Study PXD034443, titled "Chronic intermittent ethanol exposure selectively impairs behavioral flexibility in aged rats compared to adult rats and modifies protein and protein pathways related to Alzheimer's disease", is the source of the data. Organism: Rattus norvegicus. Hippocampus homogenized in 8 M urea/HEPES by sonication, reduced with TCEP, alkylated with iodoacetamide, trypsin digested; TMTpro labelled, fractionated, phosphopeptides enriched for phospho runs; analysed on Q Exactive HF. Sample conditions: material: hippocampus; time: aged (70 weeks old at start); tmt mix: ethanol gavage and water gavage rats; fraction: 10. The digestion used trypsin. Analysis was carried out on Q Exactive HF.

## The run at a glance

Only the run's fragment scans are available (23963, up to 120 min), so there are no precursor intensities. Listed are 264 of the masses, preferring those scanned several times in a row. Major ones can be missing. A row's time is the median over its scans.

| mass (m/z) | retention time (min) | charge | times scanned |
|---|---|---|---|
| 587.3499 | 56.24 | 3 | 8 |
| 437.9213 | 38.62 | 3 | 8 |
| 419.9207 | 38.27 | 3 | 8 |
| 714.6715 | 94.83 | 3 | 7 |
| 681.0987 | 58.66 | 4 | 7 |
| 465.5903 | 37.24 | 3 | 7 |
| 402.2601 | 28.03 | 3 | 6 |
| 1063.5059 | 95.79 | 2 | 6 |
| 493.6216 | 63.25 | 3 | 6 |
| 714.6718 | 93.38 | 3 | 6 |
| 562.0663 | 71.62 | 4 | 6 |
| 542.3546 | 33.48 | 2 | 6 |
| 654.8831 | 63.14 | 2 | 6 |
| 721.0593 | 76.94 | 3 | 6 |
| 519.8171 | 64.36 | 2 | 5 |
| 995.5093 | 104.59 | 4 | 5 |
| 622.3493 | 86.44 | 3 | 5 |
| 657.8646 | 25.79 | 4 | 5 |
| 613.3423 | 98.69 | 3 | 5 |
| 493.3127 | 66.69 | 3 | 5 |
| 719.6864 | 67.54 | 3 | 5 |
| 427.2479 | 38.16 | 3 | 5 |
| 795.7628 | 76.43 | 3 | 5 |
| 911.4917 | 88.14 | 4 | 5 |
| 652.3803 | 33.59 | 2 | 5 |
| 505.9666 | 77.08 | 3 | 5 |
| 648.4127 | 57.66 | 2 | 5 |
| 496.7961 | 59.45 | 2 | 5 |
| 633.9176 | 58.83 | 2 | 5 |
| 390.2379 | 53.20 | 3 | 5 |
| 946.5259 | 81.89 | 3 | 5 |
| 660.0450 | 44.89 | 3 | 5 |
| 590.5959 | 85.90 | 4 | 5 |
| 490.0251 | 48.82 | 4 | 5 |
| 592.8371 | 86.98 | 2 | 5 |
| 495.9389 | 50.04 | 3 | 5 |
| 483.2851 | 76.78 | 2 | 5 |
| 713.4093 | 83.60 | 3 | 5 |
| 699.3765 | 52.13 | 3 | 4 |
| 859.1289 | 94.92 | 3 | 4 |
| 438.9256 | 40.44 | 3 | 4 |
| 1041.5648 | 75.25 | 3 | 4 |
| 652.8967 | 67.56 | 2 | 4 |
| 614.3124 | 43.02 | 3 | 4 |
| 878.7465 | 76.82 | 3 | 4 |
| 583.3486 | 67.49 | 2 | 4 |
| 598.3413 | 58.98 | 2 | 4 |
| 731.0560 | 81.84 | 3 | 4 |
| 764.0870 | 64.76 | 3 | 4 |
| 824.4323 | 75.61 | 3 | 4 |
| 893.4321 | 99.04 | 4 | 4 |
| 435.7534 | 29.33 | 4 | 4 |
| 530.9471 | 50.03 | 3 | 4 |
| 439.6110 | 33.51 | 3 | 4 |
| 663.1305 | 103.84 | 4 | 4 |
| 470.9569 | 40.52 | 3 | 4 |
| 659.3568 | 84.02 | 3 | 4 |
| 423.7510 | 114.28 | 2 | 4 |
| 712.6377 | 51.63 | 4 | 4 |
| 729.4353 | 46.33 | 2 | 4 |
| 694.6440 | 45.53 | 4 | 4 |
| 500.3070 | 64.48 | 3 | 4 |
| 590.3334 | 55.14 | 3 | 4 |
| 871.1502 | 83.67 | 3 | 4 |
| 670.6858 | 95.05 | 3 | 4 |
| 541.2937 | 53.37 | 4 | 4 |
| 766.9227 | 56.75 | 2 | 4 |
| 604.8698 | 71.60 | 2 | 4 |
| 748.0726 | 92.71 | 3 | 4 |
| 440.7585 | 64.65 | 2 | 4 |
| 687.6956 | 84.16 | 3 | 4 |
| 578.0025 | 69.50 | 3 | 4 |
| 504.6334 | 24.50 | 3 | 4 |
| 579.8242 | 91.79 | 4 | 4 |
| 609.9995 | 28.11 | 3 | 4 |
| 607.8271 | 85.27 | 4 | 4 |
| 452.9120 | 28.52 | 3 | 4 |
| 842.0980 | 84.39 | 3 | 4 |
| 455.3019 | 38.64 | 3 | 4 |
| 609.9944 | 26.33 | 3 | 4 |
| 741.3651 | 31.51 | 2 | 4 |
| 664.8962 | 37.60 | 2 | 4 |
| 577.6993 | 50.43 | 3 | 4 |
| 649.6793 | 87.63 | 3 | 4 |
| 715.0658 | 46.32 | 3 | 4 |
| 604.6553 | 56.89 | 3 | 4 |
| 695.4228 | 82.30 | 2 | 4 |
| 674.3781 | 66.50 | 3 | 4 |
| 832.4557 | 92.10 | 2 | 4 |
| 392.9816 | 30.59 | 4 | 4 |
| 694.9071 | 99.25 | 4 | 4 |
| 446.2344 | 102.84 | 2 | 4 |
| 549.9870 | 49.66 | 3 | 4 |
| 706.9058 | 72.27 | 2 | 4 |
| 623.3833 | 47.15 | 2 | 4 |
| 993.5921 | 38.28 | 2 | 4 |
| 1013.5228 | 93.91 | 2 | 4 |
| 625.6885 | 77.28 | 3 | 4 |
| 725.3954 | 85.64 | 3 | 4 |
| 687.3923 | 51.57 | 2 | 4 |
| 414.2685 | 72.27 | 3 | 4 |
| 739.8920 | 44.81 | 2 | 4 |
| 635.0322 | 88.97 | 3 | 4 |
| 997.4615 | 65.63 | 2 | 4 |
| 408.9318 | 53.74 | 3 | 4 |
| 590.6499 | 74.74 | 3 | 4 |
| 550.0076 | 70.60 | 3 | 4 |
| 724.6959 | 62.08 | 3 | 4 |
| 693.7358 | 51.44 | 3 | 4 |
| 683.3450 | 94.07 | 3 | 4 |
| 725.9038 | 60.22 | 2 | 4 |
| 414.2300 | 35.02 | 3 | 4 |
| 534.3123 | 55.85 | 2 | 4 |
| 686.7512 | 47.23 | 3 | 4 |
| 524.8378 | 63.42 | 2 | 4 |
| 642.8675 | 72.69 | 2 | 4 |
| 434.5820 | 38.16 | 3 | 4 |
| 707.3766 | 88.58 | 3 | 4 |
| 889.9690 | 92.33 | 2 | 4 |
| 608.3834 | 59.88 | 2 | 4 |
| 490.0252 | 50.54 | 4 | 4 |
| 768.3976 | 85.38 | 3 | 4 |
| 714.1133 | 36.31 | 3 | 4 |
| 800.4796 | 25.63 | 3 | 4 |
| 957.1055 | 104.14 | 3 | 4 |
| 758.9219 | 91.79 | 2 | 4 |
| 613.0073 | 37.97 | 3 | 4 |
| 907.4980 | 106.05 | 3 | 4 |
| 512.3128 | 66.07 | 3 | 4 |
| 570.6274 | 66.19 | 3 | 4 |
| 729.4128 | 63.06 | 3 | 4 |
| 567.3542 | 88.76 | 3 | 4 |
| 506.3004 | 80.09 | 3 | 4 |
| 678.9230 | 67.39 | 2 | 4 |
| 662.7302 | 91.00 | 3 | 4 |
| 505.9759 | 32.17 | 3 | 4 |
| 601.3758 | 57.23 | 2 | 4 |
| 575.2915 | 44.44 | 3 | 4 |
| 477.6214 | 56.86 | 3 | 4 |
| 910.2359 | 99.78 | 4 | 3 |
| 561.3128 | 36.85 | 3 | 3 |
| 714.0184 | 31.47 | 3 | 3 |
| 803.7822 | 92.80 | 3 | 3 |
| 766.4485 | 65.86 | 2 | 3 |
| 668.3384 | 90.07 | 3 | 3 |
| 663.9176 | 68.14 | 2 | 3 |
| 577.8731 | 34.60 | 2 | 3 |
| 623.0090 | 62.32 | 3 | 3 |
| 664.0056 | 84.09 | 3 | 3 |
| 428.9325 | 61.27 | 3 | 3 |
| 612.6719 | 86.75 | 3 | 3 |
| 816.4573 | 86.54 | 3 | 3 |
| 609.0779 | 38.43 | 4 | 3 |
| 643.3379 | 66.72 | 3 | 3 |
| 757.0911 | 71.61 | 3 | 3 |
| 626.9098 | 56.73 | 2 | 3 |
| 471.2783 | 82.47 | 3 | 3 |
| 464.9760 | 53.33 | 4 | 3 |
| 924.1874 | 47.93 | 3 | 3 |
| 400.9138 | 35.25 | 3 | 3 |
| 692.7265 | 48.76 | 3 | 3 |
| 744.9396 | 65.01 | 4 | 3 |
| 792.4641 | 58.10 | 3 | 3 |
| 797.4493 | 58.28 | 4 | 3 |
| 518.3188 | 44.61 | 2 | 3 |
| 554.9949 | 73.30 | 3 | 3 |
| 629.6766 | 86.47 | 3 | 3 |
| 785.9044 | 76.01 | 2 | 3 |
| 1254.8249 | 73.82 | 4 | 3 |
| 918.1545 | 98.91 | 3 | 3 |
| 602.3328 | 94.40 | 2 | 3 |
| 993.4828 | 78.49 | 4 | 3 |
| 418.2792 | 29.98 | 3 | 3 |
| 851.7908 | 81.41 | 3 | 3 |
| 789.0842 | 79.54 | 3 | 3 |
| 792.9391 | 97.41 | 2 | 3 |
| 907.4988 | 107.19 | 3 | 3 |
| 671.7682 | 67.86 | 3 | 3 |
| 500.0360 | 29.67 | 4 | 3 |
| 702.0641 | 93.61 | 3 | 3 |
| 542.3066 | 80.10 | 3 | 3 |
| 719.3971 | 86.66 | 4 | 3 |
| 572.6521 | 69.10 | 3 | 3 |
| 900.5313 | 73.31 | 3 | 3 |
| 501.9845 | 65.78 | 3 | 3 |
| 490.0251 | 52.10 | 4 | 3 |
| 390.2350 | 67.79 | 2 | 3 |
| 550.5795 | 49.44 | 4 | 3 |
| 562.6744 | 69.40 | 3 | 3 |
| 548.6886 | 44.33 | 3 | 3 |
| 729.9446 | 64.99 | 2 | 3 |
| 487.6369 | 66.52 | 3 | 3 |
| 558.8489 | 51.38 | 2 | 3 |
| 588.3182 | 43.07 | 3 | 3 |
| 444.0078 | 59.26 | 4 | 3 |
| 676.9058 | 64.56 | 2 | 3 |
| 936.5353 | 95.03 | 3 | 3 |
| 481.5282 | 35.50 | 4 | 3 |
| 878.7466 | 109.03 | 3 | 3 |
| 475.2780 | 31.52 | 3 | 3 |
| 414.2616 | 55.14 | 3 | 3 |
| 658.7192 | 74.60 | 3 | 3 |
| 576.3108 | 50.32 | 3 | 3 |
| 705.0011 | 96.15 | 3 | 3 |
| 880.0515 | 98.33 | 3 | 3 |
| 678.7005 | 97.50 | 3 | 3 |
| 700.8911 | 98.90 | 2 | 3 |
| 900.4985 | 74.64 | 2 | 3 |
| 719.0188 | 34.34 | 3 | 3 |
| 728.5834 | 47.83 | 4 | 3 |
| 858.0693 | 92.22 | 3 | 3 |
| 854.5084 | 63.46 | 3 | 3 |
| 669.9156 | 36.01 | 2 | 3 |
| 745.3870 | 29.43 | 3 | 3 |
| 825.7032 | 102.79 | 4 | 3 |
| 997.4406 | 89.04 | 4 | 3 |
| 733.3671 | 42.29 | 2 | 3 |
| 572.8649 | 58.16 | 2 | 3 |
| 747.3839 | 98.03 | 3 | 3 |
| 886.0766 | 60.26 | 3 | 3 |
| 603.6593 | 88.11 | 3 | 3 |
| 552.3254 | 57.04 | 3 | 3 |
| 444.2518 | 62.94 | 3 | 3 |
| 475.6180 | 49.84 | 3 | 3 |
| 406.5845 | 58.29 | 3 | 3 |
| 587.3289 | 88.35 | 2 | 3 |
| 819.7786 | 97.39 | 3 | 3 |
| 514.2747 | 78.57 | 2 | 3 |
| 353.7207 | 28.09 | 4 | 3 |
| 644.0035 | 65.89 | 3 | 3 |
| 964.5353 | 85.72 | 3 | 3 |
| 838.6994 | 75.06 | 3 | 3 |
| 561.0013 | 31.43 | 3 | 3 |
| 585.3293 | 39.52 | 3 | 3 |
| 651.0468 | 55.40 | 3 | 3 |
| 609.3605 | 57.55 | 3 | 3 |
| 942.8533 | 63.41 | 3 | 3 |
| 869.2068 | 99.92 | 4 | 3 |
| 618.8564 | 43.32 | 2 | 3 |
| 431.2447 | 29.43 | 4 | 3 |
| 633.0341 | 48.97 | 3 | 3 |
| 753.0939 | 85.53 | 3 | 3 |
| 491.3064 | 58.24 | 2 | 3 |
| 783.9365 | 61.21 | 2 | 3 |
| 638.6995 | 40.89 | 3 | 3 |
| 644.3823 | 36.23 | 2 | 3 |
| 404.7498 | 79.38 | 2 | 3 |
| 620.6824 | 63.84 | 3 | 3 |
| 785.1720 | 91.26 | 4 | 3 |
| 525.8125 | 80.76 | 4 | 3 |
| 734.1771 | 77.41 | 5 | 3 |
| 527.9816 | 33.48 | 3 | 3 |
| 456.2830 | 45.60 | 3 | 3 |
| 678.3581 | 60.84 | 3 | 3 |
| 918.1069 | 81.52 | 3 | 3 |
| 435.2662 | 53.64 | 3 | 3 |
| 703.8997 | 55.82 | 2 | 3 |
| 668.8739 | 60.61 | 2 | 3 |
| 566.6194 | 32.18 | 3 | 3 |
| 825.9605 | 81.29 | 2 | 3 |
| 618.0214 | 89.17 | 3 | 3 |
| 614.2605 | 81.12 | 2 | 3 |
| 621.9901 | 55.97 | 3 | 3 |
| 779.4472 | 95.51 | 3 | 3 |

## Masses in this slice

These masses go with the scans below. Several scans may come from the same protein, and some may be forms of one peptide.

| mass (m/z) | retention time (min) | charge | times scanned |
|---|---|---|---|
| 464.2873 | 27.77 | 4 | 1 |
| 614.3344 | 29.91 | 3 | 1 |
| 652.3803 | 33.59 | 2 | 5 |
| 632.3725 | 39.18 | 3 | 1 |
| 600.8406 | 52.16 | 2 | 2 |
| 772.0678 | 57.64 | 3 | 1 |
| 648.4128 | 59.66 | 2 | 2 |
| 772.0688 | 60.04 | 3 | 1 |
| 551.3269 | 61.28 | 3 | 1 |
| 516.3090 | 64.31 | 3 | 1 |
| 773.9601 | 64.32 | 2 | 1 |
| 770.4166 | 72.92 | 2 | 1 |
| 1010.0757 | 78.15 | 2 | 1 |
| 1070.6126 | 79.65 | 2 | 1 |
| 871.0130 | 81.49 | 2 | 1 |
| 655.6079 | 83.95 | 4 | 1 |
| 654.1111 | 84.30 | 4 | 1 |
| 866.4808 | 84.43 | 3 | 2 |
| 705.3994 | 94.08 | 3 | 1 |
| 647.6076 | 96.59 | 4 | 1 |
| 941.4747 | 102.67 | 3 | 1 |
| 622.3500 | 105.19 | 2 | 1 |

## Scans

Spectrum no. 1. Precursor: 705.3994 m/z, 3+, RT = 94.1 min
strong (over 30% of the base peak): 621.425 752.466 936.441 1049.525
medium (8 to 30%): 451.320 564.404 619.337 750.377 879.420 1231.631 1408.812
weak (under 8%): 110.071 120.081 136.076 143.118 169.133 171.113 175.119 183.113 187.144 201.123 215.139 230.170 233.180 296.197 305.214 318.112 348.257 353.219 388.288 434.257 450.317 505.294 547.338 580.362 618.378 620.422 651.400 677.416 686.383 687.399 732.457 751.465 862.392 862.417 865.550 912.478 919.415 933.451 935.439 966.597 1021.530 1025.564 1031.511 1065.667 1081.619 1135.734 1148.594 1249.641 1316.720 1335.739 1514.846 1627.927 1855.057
Peak annotations: 451.32 -> y(1) +K[+304.2071] | 564.40 -> y(2) +L | 621.43 -> y(3) +G | 752.47 -> y(4) +M | 865.55 -> y(5) +I | 966.60 -> y(6) +T | 1065.67 -> y(7) +V | 434.26 -> b(1) +[+304.2071]-E | 505.29 -> b(2) +A | 619.34 -> b(3) +N | 750.38 -> b(4) +M | 879.42 -> b(5) +E | 936.44 -> b(6) +G | 1049.53 -> b(7) +I | 1148.59 -> b(8) +V | 1249.64 -> b(9) +T | 862.39 -> b(5)-17 | 919.42 -> b(6)-17 | 1031.51 -> b(7)-18 | 1231.63 -> b(9)-18 | 1021.53 -> a(7) | 143.12 -> int(GI-28) | 171.11 -> int(GI) | 183.11 -> int(VT-18) | 187.14 -> int(TI-28) | 201.12 -> int(VT) | 215.14 -> int(TI) | 318.11 -> int(MEG) | 305.21 -> cleaved tag
Sequence: [+304.2071]-EANMEGIVTIMGLK[+304.2071] (99%)
From: Neural cell adhesion molecule 1 (Ncam1, P13596)

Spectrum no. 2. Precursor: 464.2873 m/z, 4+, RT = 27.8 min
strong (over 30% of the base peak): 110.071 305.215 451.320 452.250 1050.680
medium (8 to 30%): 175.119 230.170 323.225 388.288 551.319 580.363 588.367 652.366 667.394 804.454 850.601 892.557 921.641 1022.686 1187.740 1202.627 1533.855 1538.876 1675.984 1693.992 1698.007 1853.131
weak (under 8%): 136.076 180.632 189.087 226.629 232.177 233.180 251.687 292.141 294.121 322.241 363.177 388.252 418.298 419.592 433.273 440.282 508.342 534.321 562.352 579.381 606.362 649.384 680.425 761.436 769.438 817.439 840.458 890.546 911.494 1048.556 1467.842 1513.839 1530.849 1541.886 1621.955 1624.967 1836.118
Peak annotations: 451.32 -> y(1) +K[+304.2071] | 580.36 -> y(2) +E | 667.39 -> y(3) +S | 804.45 -> y(4) +H | 418.30 -> b(1) +[+304.2071]-I | 850.60 -> b(2) +K[+304.2071] | 921.64 -> b(3) +A | 1050.68 -> b(4) +E | 1187.74 -> b(5) +H | 562.35 -> y(2)-18 | 649.38 -> y(3)-18 | 1022.69 -> a(4) | 110.07 -> H immonium | 305.22 -> cleaved tag
Sequence: [+304.2071]-IK[+304.2071]AEHSEK[+304.2071] (99%)
From: Calpastatin (Cast, P27321)

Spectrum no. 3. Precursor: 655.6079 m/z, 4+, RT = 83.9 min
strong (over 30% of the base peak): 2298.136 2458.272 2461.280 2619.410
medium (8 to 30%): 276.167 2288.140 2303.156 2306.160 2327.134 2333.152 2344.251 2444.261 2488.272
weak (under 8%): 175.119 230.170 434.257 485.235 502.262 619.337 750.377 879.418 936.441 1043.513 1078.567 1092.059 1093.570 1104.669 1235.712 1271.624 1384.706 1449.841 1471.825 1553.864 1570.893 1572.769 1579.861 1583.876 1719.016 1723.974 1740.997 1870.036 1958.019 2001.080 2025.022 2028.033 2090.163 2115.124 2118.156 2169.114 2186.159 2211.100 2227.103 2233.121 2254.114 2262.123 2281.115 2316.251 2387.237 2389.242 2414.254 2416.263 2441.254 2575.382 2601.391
Peak annotations: none
Sequence: unidentified

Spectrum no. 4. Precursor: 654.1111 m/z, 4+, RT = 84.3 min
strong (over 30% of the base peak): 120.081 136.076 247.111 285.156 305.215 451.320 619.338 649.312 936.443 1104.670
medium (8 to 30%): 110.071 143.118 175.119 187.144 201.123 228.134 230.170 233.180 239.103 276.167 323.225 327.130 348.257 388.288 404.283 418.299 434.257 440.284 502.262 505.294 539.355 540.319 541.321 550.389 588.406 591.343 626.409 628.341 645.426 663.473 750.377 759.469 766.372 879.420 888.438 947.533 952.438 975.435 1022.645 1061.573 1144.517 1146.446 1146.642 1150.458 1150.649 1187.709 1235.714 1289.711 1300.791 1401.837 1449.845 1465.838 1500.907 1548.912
Relative to scan 1, the neutral mass is about 499.24 Da heavier. Recurring here: scan 1's b(1), b(2), b(3), b(4), b(5) and b(6). Shifted by that mass: that scan's y(6) to 1465.84 (y(10) here).
Peak annotations: 175.12 -> y(1) +R | 276.17 -> y(2) +T | 502.26 -> y(4) +PE | 1104.67 -> y(7) +GLK[+304.2071] | 1465.84 -> y(10) +TIM[+15.9949] | 434.26 -> b(1) +[+304.2071]-E | 505.29 -> b(2) +A | 619.34 -> b(3) +N | 750.38 -> b(4) +M | 879.42 -> b(5) +E | 936.44 -> b(6) +G | 1187.71 -> y(8)-64 | 1300.79 -> y(9)-64 | 1401.84 -> y(10)-64 | 1500.91 -> y(11)-64 | 591.34 -> a(3) | 305.22 -> cleaved tag
Sequence: [+304.2071]-EANMEGIVTIM[+15.9949]GLK[+304.2071]PETR (65%) or [+304.2071]-EANM[+15.9949]EGIVTIMGLK[+304.2071]PETR (35%)
Positional isomers that this scan does not fully resolve.
From: Neural cell adhesion molecule 1 (Ncam1, P13596)

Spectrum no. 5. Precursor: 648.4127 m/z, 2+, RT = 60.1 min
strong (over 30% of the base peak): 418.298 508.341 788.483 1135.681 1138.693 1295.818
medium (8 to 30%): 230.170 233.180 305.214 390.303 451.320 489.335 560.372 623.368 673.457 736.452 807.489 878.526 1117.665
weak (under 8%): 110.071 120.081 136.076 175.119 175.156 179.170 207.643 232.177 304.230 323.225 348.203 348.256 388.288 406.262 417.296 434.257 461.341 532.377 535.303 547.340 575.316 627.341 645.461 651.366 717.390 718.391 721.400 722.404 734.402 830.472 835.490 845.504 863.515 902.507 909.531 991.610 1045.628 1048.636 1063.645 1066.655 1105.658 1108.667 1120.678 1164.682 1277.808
Peak annotations: 451.32 -> y(1) +K[+304.2071] | 508.34 -> y(2) +G | 623.37 -> y(3) +N[+0.9840] | 736.45 -> y(4) +L | 807.49 -> y(5) +A | 878.53 -> y(6) +A | 418.30 -> b(1) +[+304.2071]-L | 489.34 -> b(2) +A | 560.37 -> b(3) +A | 673.46 -> b(4) +L | 788.48 -> b(5) +N[+0.9840] | 845.50 -> b(6) +G | 390.30 -> a(1) | 461.34 -> a(2) | 532.38 -> a(3) | 645.46 -> a(4) | 1295.82 -> prec | 305.21 -> cleaved tag
Sequence: [+304.2071]-LAALN[+0.9840]GK[+304.2071] (99%)
From: Neural cell adhesion molecule 1 (Ncam1, P13596)

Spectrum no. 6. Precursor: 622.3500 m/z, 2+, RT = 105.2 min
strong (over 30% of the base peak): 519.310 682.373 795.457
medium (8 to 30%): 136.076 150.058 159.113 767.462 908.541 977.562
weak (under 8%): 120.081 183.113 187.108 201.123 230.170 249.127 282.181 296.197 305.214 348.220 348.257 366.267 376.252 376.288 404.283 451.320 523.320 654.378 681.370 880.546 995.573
Peak annotations: 150.06 -> y(1) +M | 249.13 -> y(2) +V | 404.28 -> b(1) +[+304.2071]-V | 519.31 -> b(2) +D | 682.37 -> b(3) +Y | 795.46 -> b(4) +I | 908.54 -> b(5) +L | 995.57 -> b(6) +S | 977.56 -> b(6)-18 | 376.29 -> a(1) | 654.38 -> a(3) | 767.46 -> a(4) | 880.55 -> a(5) | 159.11 -> int(SV-28) | 183.11 -> int(LS-18) | 187.11 -> int(SV) | 201.12 -> int(LS) | 136.08 -> Y immonium | 305.21 -> cleaved tag
Sequence: [+304.2071]-VDYILSVM (99%)
From: Guanine nucleotide-binding protein G(s) subunit alpha isoforms XLas (Gnas, Q63803)

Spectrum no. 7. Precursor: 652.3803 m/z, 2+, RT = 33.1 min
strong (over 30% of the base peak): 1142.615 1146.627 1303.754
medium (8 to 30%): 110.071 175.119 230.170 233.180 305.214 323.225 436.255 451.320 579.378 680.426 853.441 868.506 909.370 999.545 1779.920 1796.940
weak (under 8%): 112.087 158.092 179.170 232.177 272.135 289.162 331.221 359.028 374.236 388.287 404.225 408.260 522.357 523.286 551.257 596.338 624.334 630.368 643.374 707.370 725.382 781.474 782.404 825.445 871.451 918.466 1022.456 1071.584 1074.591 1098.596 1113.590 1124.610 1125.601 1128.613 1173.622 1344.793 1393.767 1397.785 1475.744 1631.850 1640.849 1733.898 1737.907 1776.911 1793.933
Peak annotations: 451.32 -> y(1) +K[+304.2071] | 522.36 -> y(2) +A | 579.38 -> y(3) +G | 680.43 -> y(4) +T | 781.47 -> y(5) +T | 868.51 -> y(6) +S | 436.26 -> b(1) +[+304.2071]-M | 523.29 -> b(2) +S | 624.33 -> b(3) +T | 725.38 -> b(4) +T | 782.40 -> b(5) +G | 853.44 -> b(6) +A | 707.37 -> b(4)-18 | 408.26 -> a(1) | 596.34 -> a(3) | 825.45 -> a(6) | 643.37 -> prec-18(2+) | 1303.75 -> prec | 305.21 -> cleaved tag
Sequence: [+304.2071]-MSTTGAK[+304.2071] (99%)
From: Calpastatin (Cast, P27321)

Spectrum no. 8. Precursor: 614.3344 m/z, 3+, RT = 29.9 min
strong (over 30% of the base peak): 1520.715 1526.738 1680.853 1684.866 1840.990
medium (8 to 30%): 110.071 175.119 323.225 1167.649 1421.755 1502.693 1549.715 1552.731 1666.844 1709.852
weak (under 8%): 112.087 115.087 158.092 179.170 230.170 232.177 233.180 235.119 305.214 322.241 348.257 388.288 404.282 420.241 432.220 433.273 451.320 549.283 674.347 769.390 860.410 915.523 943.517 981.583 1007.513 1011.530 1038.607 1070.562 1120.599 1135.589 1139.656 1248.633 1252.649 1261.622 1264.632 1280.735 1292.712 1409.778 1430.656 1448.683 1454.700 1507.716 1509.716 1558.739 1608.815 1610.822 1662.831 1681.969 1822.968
Peak annotations: 175.12 -> y(1) +R | 432.22 -> y(3) +QE | 674.35 -> y(5) +IE | 860.41 -> y(7) +GE | 1292.71 -> y(8) +K[+304.2071] | 1421.76 -> y(9) +E | 420.24 -> b(1) +[+304.2071]-N[+0.9840] | 549.28 -> b(2) +E | 981.58 -> b(3) +K[+304.2071] | 1038.61 -> b(4) +G | 1167.65 -> b(5) +E | 1280.74 -> b(6) +I | 1409.78 -> b(7) +E | 158.09 -> y(1)-17 | 1139.66 -> a(5) | 1840.99 -> prec | 112.09 -> R-17 immonium | 305.21 -> cleaved tag
Sequence: [+304.2071]-N[+0.9840]EK[+304.2071]GEIEQER (90%)
From: Plasma membrane calcium-transporting ATPase 3 (Atp2b3, Q64568) (or a close relative)

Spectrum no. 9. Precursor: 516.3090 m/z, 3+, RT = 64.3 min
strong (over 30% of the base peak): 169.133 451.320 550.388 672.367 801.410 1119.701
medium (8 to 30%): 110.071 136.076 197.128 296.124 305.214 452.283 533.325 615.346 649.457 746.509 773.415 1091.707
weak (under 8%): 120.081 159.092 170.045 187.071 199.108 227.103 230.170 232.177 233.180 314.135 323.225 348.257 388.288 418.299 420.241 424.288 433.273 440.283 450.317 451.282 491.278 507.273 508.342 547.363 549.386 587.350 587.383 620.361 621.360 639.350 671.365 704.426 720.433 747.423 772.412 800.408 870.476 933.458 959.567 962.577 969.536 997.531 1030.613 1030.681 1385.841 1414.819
Peak annotations: 451.32 -> y(1) +K[+304.2071] | 550.39 -> y(2) +V | 649.46 -> y(3) +V | 746.51 -> y(4) +P | 452.28 -> b(1) +[+304.2071]-F | 615.35 -> b(2) +Y | 672.37 -> b(3) +G | 801.41 -> b(4) +E | 997.53 -> b(6) +PV | 424.29 -> a(1) | 587.35 -> a(2) | 773.42 -> a(4) | 969.54 -> a(6) | 169.13 -> int(PV-28) | 187.07 -> int(GE) | 197.13 -> int(PV) | 199.11 -> int(EP-28) | 227.10 -> int(EP) | 120.08 -> F immonium | 136.08 -> Y immonium | 305.21 -> cleaved tag
Sequence: [+304.2071]-FYGEPVVK[+304.2071] (99%)
From: Saccharopine dehydrogenase-like oxidoreductase (Sccpdh, Q6AY30)

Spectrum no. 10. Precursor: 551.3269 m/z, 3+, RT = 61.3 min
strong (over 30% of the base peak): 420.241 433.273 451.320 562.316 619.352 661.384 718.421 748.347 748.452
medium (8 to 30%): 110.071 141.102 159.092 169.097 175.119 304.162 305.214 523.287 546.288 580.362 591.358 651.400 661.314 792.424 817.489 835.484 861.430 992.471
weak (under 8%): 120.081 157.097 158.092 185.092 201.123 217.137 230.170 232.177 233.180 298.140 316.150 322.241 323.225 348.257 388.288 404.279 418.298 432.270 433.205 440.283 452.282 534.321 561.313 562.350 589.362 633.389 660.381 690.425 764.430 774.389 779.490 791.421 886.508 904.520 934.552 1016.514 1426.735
Peak annotations: 451.32 -> y(1) +K[+304.2071] | 580.36 -> y(2) +E | 651.40 -> y(3) +A | 748.45 -> y(4) +P | 835.48 -> y(5) +S | 934.55 -> y(6) +V | 433.27 -> b(1) +[+304.2071]-Q | 619.35 -> b(2) +W | 718.42 -> b(3) +V | 817.49 -> b(4) +V | 904.52 -> b(5) +S | 562.35 -> y(2)-18 | 633.39 -> y(3)-18 | 886.51 -> b(5)-18 | 591.36 -> a(2) | 690.43 -> a(3) | 298.14 -> int(PAE) | 159.09 -> W immonium | 305.21 -> cleaved tag
Sequence: [+304.2071]-QWVVSPAEK[+304.2071] (99%)
From: Epidermal growth factor receptor pathway substrate 15 (Eps15, A0A8I5YC99)

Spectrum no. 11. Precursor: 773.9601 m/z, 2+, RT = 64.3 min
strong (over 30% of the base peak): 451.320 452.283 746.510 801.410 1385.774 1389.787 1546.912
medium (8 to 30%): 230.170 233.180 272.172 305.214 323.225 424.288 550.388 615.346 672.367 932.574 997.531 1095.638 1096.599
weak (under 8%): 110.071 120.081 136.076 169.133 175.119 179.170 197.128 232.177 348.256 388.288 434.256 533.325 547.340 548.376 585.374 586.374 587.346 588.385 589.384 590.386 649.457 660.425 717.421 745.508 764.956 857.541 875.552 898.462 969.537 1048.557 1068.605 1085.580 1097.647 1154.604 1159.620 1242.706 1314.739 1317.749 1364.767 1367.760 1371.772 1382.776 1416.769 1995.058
The same neutral mass as scan 9, in a different charge state and at about the same time. Shared peaks include scan 9's b(2), b(3), b(4), b(6), y(1), y(2), y(3) and y(4).
Peak annotations: 451.32 -> y(1) +K[+304.2071] | 550.39 -> y(2) +V | 649.46 -> y(3) +V | 746.51 -> y(4) +P | 875.55 -> y(5) +E | 932.57 -> y(6) +G | 1095.64 -> y(7) +Y | 452.28 -> b(1) +[+304.2071]-F | 615.35 -> b(2) +Y | 672.37 -> b(3) +G | 801.41 -> b(4) +E | 898.46 -> b(5) +P | 997.53 -> b(6) +V | 1096.60 -> b(7) +V | 857.54 -> y(5)-18 | 424.29 -> a(1) | 587.35 -> a(2) | 969.54 -> a(6) | 1068.61 -> a(7) | 764.96 -> prec-18(2+) | 1546.91 -> prec | 169.13 -> int(PV-28) | 197.13 -> int(PV) | 120.08 -> F immonium | 136.08 -> Y immonium | 305.21 -> cleaved tag
Sequence: [+304.2071]-FYGEPVVK[+304.2071] (99%)
From: Saccharopine dehydrogenase-like oxidoreductase (Sccpdh, Q6AY30)

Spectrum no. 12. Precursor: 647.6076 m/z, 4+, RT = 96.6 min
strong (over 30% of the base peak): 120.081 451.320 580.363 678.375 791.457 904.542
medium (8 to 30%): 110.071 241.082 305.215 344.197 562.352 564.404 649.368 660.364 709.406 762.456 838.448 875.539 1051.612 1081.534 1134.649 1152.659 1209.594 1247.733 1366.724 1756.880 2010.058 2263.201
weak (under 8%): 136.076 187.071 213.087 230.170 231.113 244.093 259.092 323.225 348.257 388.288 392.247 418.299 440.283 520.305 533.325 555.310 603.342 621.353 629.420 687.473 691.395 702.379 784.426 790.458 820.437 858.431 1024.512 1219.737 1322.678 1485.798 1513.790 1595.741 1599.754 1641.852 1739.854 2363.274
Peak annotations: 451.32 -> y(1) +K[+304.2071] | 580.36 -> y(2) +E | 709.41 -> y(3) +E | 838.45 -> y(4) +E | 1024.51 -> y(6) +GE | 1081.53 -> y(7) +G | 1209.59 -> y(9) +GA | 1322.68 -> y(10) +L | 392.25 -> b(1) +[+304.2071]-S | 520.31 -> b(2) +Q | 621.35 -> b(3) +T | 678.38 -> b(4) +G | 791.46 -> b(5) +I | 904.54 -> b(6) +I | 1051.61 -> b(7) +F | 1152.66 -> b(8) +T | 562.35 -> y(2)-18 | 691.40 -> y(3)-18 | 820.44 -> y(4)-18 | 603.34 -> b(3)-18 | 660.36 -> b(4)-18 | 1134.65 -> b(8)-18 | 1247.73 -> b(9)-18 | 187.07 -> int(GE) | 241.08 -> int(EE-18) | 244.09 -> int(GGE) | 259.09 -> int(EE) | 120.08 -> F immonium | 305.22 -> cleaved tag
Sequence: [+304.2071]-SQTGIIFTLLGAGGEEEEK[+304.2071] (99%)
From: Plasma membrane calcium-transporting ATPase 3 (Atp2b3, Q64568) (or a close relative)

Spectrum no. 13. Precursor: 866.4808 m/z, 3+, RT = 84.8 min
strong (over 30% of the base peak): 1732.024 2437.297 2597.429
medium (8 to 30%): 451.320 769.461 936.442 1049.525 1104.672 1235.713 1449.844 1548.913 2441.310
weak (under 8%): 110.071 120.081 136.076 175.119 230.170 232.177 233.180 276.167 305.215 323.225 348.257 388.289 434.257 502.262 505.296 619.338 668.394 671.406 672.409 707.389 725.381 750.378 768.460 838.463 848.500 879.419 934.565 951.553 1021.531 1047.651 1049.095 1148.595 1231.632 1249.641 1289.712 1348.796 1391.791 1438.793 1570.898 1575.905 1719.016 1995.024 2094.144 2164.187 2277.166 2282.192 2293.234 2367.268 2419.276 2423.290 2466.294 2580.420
Against scan 1, this peptide measures about 483.24 Da heavier. The peaks in common include scan 1's b(2), b(3), b(4), b(5), b(6), b(7), b(8) and b(9). Moved by the same mass: scan 1's y(1) to 934.57 (y(5) here), y(2) to 1047.65 (y(6) here), y(3) to 1104.67 (y(7) here), y(4) to 1235.71 (y(8) here), y(5) to 1348.80 (y(9) here).
Peak annotations: 175.12 -> y(1) +R | 276.17 -> y(2) +T | 502.26 -> y(4) +PE | 934.57 -> y(5) +K[+304.2071] | 1047.65 -> y(6) +L | 1104.67 -> y(7) +G | 1235.71 -> y(8) +M | 1348.80 -> y(9) +I | 1449.84 -> y(10) +T | 1548.91 -> y(11) +V | 1719.02 -> y(13) +GI | 2164.19 -> y(17) | 434.26 -> b(1) +[+304.2071]-E | 505.30 -> b(2) +A | 619.34 -> b(3) +N | 750.38 -> b(4) +M | 879.42 -> b(5) +E | 936.44 -> b(6) +G | 1049.53 -> b(7) +I | 1148.60 -> b(8) +V | 1249.64 -> b(9) +T | 1231.63 -> b(9)-18 | 1021.53 -> a(7) | 2597.43 -> prec | 305.22 -> cleaved tag
Sequence: [+304.2071]-EANMEGIVTIMGLK[+304.2071]PETR (99%)
From: Neural cell adhesion molecule 1 (Ncam1, P13596)

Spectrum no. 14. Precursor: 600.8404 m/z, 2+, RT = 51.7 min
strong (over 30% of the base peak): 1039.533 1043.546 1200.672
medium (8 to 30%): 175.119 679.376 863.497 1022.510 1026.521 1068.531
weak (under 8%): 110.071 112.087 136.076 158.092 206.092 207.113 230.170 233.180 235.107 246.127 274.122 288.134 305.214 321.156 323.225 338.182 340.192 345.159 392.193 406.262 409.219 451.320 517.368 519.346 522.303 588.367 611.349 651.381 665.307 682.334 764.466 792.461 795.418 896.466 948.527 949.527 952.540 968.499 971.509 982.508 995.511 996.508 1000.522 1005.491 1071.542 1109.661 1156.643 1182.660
Peak annotations: 175.12 -> y(1) +R | 338.18 -> y(2) +Y | 409.22 -> y(3) +A | 522.30 -> y(4) +I | 682.33 -> y(5) +C[+57.0215] | 795.42 -> y(6) +I | 406.26 -> b(1) +[+304.2071]-T | 519.35 -> b(2) +I | 679.38 -> b(3) +C[+57.0215] | 792.46 -> b(4) +I | 863.50 -> b(5) +A | 158.09 -> y(1)-17 | 321.16 -> y(2)-17 | 392.19 -> y(3)-17 | 665.31 -> y(5)-17 | 651.38 -> a(3) | 764.47 -> a(4) | 1200.67 -> prec | 112.09 -> R-17 immonium | 136.08 -> Y immonium | 305.21 -> cleaved tag
Sequence: [+304.2071]-TIC[+57.0215]IAYR (95%)
From: Plasma membrane calcium-transporting ATPase 3 (Atp2b3, Q64568)

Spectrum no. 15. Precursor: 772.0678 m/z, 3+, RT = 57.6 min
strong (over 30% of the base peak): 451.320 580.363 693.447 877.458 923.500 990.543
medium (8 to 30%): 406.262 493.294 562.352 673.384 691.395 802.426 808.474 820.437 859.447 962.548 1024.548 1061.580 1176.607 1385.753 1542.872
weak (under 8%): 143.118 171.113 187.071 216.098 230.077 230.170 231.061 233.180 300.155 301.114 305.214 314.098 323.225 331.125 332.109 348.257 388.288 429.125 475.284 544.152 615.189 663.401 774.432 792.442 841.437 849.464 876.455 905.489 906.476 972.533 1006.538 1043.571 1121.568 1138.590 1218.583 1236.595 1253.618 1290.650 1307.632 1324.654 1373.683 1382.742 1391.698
Peak annotations: 451.32 -> y(1) +K[+304.2071] | 580.36 -> y(2) +E | 693.45 -> y(3) +L | 808.47 -> y(4) +D | 923.50 -> y(5) +N[+0.9840] | 1024.55 -> y(6) +T | 1138.59 -> y(7) +N | 1253.62 -> y(8) +D | 1324.65 -> y(9) +A | 406.26 -> b(1) +[+304.2071]-T | 493.29 -> b(2) +S | 691.40 -> b(4) +PT | 820.44 -> b(5) +E | 877.46 -> b(6) +G | 990.54 -> b(7) +L | 1061.58 -> b(8) +A | 1176.61 -> b(9) +D | 1290.65 -> b(10) +N | 1391.70 -> b(11) +T | 905.49 -> y(5)-18 | 906.48 -> y(5)-17 | 1006.54 -> y(6)-18 | 1121.57 -> y(7)-17 | 1236.60 -> y(8)-17 | 1307.63 -> y(9)-17 | 475.28 -> b(2)-18 | 673.38 -> b(4)-18 | 802.43 -> b(5)-18 | 859.45 -> b(6)-18 | 972.53 -> b(7)-18 | 1043.57 -> b(8)-18 | 1373.68 -> b(11)-18 | 562.35 -> a(3) | 663.40 -> a(4) | 792.44 -> a(5) | 849.46 -> a(6) | 962.55 -> a(7) | 143.12 -> int(GL-28) | 171.11 -> int(GL) | 187.07 -> int(EG) | 216.10 -> int(NT) | 230.08 -> int(DN) | 231.06 -> int(N[+0.9840]D) | 300.16 -> int(EGL) | 301.11 -> int(ADN) | 314.10 -> int(TN[+0.9840]D-18) | 331.13 -> int(DNT) | 332.11 -> int(TN[+0.9840]D) | 305.21 -> cleaved tag
Sequence: [+304.2071]-TSPTEGLADNTN[+0.9840]DLEK[+304.2071] (99%)
From: Plasma membrane calcium-transporting ATPase 3 (Atp2b3, Q64568)

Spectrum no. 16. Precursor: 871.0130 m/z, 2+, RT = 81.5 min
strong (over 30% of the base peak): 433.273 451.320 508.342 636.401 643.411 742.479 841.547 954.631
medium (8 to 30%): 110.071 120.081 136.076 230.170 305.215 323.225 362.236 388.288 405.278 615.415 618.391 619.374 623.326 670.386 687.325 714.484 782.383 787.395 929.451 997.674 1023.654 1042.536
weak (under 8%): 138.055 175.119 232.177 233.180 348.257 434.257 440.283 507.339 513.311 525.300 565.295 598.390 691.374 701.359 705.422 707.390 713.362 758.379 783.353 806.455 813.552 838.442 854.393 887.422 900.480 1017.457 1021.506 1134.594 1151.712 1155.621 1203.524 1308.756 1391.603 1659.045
Peak annotations: 451.32 -> y(1) +K[+304.2071] | 508.34 -> y(2) +G | 636.40 -> y(3) +Q | 787.40 -> y(4) +C[+47.9847] | 900.48 -> y(5) +I | 1308.76 -> y(9) | 362.24 -> b(1) +[+304.2071]-G | 433.27 -> b(2) +A | 643.41 -> b(4) +PL | 742.48 -> b(5) +V | 841.55 -> b(6) +V | 954.63 -> b(7) +I | 618.39 -> y(3)-18 | 619.37 -> y(3)-17 | 405.28 -> a(2) | 615.42 -> a(4) | 714.48 -> a(5) | 813.55 -> a(6) | 305.22 -> cleaved tag
Sequence: [+304.2071]-GAPLVVIC[+47.9847]QGK[+304.2071] (90%)
From: Dihydropyrimidinase-related protein 3 (Dpysl3, Q62952)

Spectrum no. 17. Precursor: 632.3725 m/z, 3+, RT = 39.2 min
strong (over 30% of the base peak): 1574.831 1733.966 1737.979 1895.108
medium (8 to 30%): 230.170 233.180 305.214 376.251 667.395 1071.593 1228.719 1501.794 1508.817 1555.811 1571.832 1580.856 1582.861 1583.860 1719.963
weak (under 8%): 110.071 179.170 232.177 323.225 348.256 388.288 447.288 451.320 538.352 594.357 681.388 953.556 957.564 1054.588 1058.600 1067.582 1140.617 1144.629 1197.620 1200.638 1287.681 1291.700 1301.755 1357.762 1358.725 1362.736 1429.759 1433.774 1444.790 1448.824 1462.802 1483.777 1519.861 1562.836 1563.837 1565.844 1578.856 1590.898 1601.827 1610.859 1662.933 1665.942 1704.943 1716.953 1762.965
Peak annotations: 451.32 -> y(1) +K[+304.2071] | 538.35 -> y(2) +S | 667.40 -> y(3) +E | 1301.76 -> y(6) +SK[+304.2071]D | 1448.82 -> y(7) +F | 1519.86 -> y(8) +A | 376.25 -> b(1) +[+304.2071]-A | 447.29 -> b(2) +A | 594.36 -> b(3) +F | 681.39 -> b(4) +S | 1228.72 -> b(6) +K[+304.2071]D | 1357.76 -> b(7) +E | 1444.79 -> b(8) +S | 348.26 -> a(1) | 1895.11 -> prec | 305.21 -> cleaved tag
Sequence: [+304.2071]-AAFSK[+304.2071]DESK[+304.2071] (90%)
From: Neural cell adhesion molecule 1 (Ncam1, P13596)

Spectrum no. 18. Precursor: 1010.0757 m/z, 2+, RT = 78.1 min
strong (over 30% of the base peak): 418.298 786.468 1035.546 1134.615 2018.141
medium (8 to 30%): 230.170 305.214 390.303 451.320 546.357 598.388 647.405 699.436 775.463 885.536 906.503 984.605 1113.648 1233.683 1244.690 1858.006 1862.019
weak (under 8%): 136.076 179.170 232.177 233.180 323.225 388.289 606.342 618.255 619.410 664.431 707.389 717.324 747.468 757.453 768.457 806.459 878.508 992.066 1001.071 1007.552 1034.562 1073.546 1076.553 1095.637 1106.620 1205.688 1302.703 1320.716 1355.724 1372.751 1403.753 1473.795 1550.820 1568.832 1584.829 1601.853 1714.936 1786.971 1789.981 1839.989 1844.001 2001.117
Peak annotations: 451.32 -> y(1) +K[+304.2071] | 598.39 -> y(2) +F | 699.44 -> y(3) +T | 786.47 -> y(4) +S | 885.54 -> y(5) +V | 984.61 -> y(6) +V | 1113.65 -> y(7) +E | 1244.69 -> y(8) +M | 1372.75 -> y(9) +Q | 1473.80 -> y(10) +T | 1601.85 -> y(11) +Q | 418.30 -> b(1) +[+304.2071]-I | 546.36 -> b(2) +Q | 647.41 -> b(3) +T | 775.46 -> b(4) +Q | 906.50 -> b(5) +M | 1035.55 -> b(6) +E | 1134.62 -> b(7) +V | 1233.68 -> b(8) +V | 1320.72 -> b(9) +S | 1568.83 -> b(11) +TF | 768.46 -> y(4)-18 | 1095.64 -> y(7)-18 | 1355.72 -> y(9)-17 | 1584.83 -> y(11)-17 | 757.45 -> b(4)-18 | 1302.70 -> b(9)-18 | 1403.75 -> b(10)-18 | 1550.82 -> b(11)-18 | 390.30 -> a(1) | 619.41 -> a(3) | 747.47 -> a(4) | 878.51 -> a(5) | 1007.55 -> a(6) | 1106.62 -> a(7) | 1205.69 -> a(8) | 1001.07 -> prec-18(2+) | 305.21 -> cleaved tag
Sequence: [+304.2071]-IQTQMEVVSTFK[+304.2071] (99%)
From: Plasma membrane calcium-transporting ATPase 3 (Atp2b3, Q64568)

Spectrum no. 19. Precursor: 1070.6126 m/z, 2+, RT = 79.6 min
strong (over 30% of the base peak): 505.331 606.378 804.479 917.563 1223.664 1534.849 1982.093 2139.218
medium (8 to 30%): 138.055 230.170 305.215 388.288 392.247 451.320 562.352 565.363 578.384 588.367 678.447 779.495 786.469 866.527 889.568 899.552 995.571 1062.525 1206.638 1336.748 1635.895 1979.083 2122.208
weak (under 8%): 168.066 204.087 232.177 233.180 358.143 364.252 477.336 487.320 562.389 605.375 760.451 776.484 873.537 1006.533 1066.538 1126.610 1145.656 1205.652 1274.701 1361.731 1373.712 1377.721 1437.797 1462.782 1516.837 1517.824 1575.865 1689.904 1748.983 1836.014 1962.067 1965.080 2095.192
Peak annotations: 451.32 -> y(1) +K[+304.2071] | 565.36 -> y(2) +N | 678.45 -> y(3) +L | 779.50 -> y(4) +T | 866.53 -> y(5) +S | 995.57 -> y(6) +E | 1126.61 -> y(7) +M | 1223.66 -> y(8) +P | 1336.75 -> y(9) +L | 1437.80 -> y(10) +T | 1534.85 -> y(11) +P | 1635.90 -> y(12) +T | 1748.98 -> y(13) +L | 392.25 -> b(1) +[+304.2071]-S | 505.33 -> b(2) +L | 606.38 -> b(3) +T | 804.48 -> b(5) +PT | 917.56 -> b(6) +L | 1145.66 -> b(8) +PM | 1274.70 -> b(9) +E | 1361.73 -> b(10) +S | 1462.78 -> b(11) +T | 1575.87 -> b(12) +L | 1689.90 -> b(13) +N | 1205.65 -> y(8)-18 | 1206.64 -> y(8)-17 | 1516.84 -> y(11)-18 | 1517.82 -> y(11)-17 | 487.32 -> b(2)-18 | 588.37 -> b(3)-18 | 786.47 -> b(5)-18 | 899.55 -> b(6)-18 | 364.25 -> a(1) | 477.34 -> a(2) | 578.38 -> a(3) | 776.48 -> a(5) | 889.57 -> a(6) | 358.14 -> int(PME) | 305.22 -> cleaved tag
Sequence: [+304.2071]-SLTPTLPMESTLNK[+304.2071] (99%)
From: Calpastatin (Cast, P27321)

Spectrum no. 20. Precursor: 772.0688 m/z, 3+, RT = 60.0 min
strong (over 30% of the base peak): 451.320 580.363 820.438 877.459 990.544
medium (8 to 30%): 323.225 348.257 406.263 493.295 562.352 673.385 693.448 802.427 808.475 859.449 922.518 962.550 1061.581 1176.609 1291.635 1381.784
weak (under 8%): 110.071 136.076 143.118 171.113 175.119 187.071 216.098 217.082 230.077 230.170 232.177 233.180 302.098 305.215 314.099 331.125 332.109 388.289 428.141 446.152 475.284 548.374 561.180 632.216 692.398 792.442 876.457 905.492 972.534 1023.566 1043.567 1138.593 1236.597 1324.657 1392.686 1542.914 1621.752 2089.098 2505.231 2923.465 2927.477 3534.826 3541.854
Same precursor as scan 15, but 2 min later. A modification may sit on another residue here, which would move the fragments between the two sites. Recurring here: that scan's b(8), b(9), y(1), y(2), y(3), y(4), y(7) and y(9).
Peak annotations: 451.32 -> y(1) +K[+304.2071] | 580.36 -> y(2) +E | 693.45 -> y(3) +L | 808.48 -> y(4) +D | 922.52 -> y(5) +N | 1023.57 -> y(6) +T | 1138.59 -> y(7) +N[+0.9840] | 1324.66 -> y(9) +AD | 406.26 -> b(1) +[+304.2071]-T | 493.30 -> b(2) +S | 820.44 -> b(5) +PTE | 877.46 -> b(6) +G | 990.54 -> b(7) +L | 1061.58 -> b(8) +A | 1176.61 -> b(9) +D | 1291.64 -> b(10) +N[+0.9840] | 1392.69 -> b(11) +T | 1621.75 -> b(13) +ND | 905.49 -> y(5)-17 | 1236.60 -> y(8)-17 | 475.28 -> b(2)-18 | 673.39 -> b(4)-18 | 802.43 -> b(5)-18 | 859.45 -> b(6)-18 | 972.53 -> b(7)-18 | 1043.57 -> b(8)-18 | 562.35 -> a(3) | 792.44 -> a(5) | 962.55 -> a(7) | 143.12 -> int(GL-28) | 171.11 -> int(GL) | 187.07 -> int(EG) | 216.10 -> int(TN) | 217.08 -> int(N[+0.9840]T) | 230.08 -> int(ND) | 302.10 -> int(ADN[+0.9840]) | 314.10 -> int(DN[+0.9840]T-18) | 331.13 -> int(N[+0.9840]TN) | 332.11 -> int(DN[+0.9840]T) | 446.15 -> int(DN[+0.9840]TN) | 305.22 -> cleaved tag
Sequence: [+304.2071]-TSPTEGLADN[+0.9840]TNDLEK[+304.2071] (99%)
From: Plasma membrane calcium-transporting ATPase 3 (Atp2b3, Q64568)

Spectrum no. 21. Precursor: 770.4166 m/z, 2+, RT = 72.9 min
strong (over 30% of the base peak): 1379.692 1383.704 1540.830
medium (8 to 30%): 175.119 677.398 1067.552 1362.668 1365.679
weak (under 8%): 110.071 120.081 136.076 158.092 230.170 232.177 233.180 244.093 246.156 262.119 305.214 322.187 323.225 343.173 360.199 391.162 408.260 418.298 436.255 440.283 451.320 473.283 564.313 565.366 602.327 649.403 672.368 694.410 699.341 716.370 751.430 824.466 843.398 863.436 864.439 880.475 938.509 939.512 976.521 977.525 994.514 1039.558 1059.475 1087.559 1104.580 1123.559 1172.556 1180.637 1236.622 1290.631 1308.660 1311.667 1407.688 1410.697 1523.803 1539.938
Peak annotations: 175.12 -> y(1) +R | 246.16 -> y(2) +A | 360.20 -> y(3) +N | 473.28 -> y(4) +I | 602.33 -> y(5) +E | 716.37 -> y(6) +N | 863.44 -> y(7) +F | 976.52 -> y(8) +L | 1104.58 -> y(9) +Q | 436.26 -> b(1) +[+304.2071]-M | 564.31 -> b(2) +Q | 677.40 -> b(3) +L | 824.47 -> b(4) +F | 938.51 -> b(5) +N | 1067.55 -> b(6) +E | 1180.64 -> b(7) +I | 158.09 -> y(1)-17 | 343.17 -> y(3)-17 | 699.34 -> y(6)-17 | 1087.56 -> y(9)-17 | 408.26 -> a(1) | 649.40 -> a(3) | 1039.56 -> a(6) | 391.16 -> int(FNE) | 120.08 -> F immonium | 305.21 -> cleaved tag | 939.51 -> b(5) iso1
Sequence: [+304.2071]-MQLFNEINAR (99%)
From: Plasma membrane calcium-transporting ATPase 3 (Atp2b3, Q64568) (or a close relative)

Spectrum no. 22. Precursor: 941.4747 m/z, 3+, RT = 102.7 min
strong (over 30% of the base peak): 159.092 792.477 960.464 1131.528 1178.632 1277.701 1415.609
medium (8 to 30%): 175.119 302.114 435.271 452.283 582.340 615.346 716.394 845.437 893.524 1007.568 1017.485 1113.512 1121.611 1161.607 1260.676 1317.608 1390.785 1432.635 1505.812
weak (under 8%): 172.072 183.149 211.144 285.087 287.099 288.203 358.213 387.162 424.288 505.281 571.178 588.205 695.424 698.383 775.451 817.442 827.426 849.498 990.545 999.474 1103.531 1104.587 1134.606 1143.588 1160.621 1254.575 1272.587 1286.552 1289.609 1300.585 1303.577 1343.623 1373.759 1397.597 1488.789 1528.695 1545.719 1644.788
Peak annotations: 175.12 -> y(1) +R | 288.20 -> y(2) +I | 435.27 -> y(3) +F | 582.34 -> y(4) +F | 695.42 -> y(5) +I | 792.48 -> y(6) +P | 893.52 -> y(7) +T | 1007.57 -> y(8) +N | 1121.61 -> y(9) +N | 1178.63 -> y(10) +G | 1277.70 -> y(11) +V | 1390.79 -> y(12) +L | 1505.81 -> y(13) +D | 452.28 -> b(1) +[+304.2071]-F | 615.35 -> b(2) +Y | 716.39 -> b(3) +T | 845.44 -> b(4) +E | 960.46 -> b(5) +D | 1017.49 -> b(6) +G | 1131.53 -> b(7) +N | 1317.61 -> b(8) +W | 1432.64 -> b(9) +D | 1545.72 -> b(10) +L | 1644.79 -> b(11) +V | 775.45 -> y(6)-17 | 990.55 -> y(8)-17 | 1104.59 -> y(9)-17 | 1160.62 -> y(10)-18 | 1161.61 -> y(10)-17 | 1260.68 -> y(11)-17 | 1373.76 -> y(12)-17 | 1488.79 -> y(13)-17 | 698.38 -> b(3)-18 | 827.43 -> b(4)-18 | 999.47 -> b(6)-18 | 1113.51 -> b(7)-18 | 1300.59 -> b(8)-17 | 1415.61 -> b(9)-17 | 1528.70 -> b(10)-17 | 424.29 -> a(1) | 817.44 -> a(4) | 1103.53 -> a(7) | 1289.61 -> a(8) | 172.07 -> int(GN) | 183.15 -> int(PI-28) | 211.14 -> int(PI) | 287.10 -> int(DGN) | 302.11 -> int(WD) | 358.21 -> int(PIF) | 387.16 -> int(GNNT) | 505.28 -> int(PIFF) | 159.09 -> W immonium
Sequence: [+304.2071]-FYTEDGNWDLVGNNTPIFFIR (99%)
From: Catalase (Cat, P04762)

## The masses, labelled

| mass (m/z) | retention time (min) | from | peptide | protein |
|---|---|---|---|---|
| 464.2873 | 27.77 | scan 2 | [+304.2071]-IK[+304.2071]AEHSEK[+304.2071] | Cast |
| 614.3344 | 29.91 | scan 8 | [+304.2071]-N[+0.9840]EK[+304.2071]GEIEQER | Atp2b3 (or a close relative) |
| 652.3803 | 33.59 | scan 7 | [+304.2071]-MSTTGAK[+304.2071] | Cast |
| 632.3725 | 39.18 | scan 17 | [+304.2071]-AAFSK[+304.2071]DESK[+304.2071] | Ncam1 |
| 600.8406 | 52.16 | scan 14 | [+304.2071]-TIC[+57.0215]IAYR | Atp2b3 |
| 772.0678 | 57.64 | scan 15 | [+304.2071]-TSPTEGLADNTN[+0.9840]DLEK[+304.2071] | Atp2b3 |
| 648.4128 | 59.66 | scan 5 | [+304.2071]-LAALN[+0.9840]GK[+304.2071] | Ncam1 |
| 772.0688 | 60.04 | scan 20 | [+304.2071]-TSPTEGLADN[+0.9840]TNDLEK[+304.2071] | Atp2b3 |
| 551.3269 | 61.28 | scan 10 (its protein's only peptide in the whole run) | [+304.2071]-QWVVSPAEK[+304.2071] | Eps15 (rests on one peptide) |
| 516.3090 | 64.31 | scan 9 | [+304.2071]-FYGEPVVK[+304.2071] | Sccpdh |
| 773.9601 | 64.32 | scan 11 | [+304.2071]-FYGEPVVK[+304.2071] | Sccpdh |
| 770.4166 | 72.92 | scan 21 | [+304.2071]-MQLFNEINAR | Atp2b3 (or a close relative) |
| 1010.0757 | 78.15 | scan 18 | [+304.2071]-IQTQMEVVSTFK[+304.2071] | Atp2b3 |
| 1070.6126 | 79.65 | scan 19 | [+304.2071]-SLTPTLPMESTLNK[+304.2071] | Cast |
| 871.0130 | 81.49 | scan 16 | [+304.2071]-GAPLVVIC[+47.9847]QGK[+304.2071] | Dpysl3 |
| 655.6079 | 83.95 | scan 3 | unlabelled | - |
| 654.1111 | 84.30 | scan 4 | [+304.2071]-EANMEGIVTIM[+15.9949]GLK[+304.2071]PETR (site uncertain) | Ncam1 |
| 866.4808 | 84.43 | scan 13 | [+304.2071]-EANMEGIVTIMGLK[+304.2071]PETR | Ncam1 |
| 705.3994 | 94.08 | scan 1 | [+304.2071]-EANMEGIVTIMGLK[+304.2071] | Ncam1 |
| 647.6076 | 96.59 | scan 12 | [+304.2071]-SQTGIIFTLLGAGGEEEEK[+304.2071] | Atp2b3 (or a close relative) |
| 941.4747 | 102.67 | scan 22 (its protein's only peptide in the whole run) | [+304.2071]-FYTEDGNWDLVGNNTPIFFIR | Cat (rests on one peptide) |
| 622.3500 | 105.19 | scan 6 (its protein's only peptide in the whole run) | [+304.2071]-VDYILSVM | Gnas (rests on one peptide) |

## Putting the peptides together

- Scans 1, 4, 5, 13 and 17: 4 peptides of Neural cell adhesion molecule 1 (Ncam1, P13596). These scans cover residues 565-582, 587-593 and 777-785 of its 858 residues.
- Scans 2, 7 and 19: 3 peptides of Calpastatin (Cast, P27321). These scans cover residues 60-66, 171-184 and 604-611 of its 713 residues.
- Scans 8, 12, 14, 15, 18, 20 and 21: 6 peptides of Plasma membrane calcium-transporting ATPase 3 (Atp2b3, Q64568). These scans cover residues 65-80, 283-301, 645-651, 742-751, 979-988 and 1111-1122 of its 1258 residues. 3 of the peptides could also come from a close relative.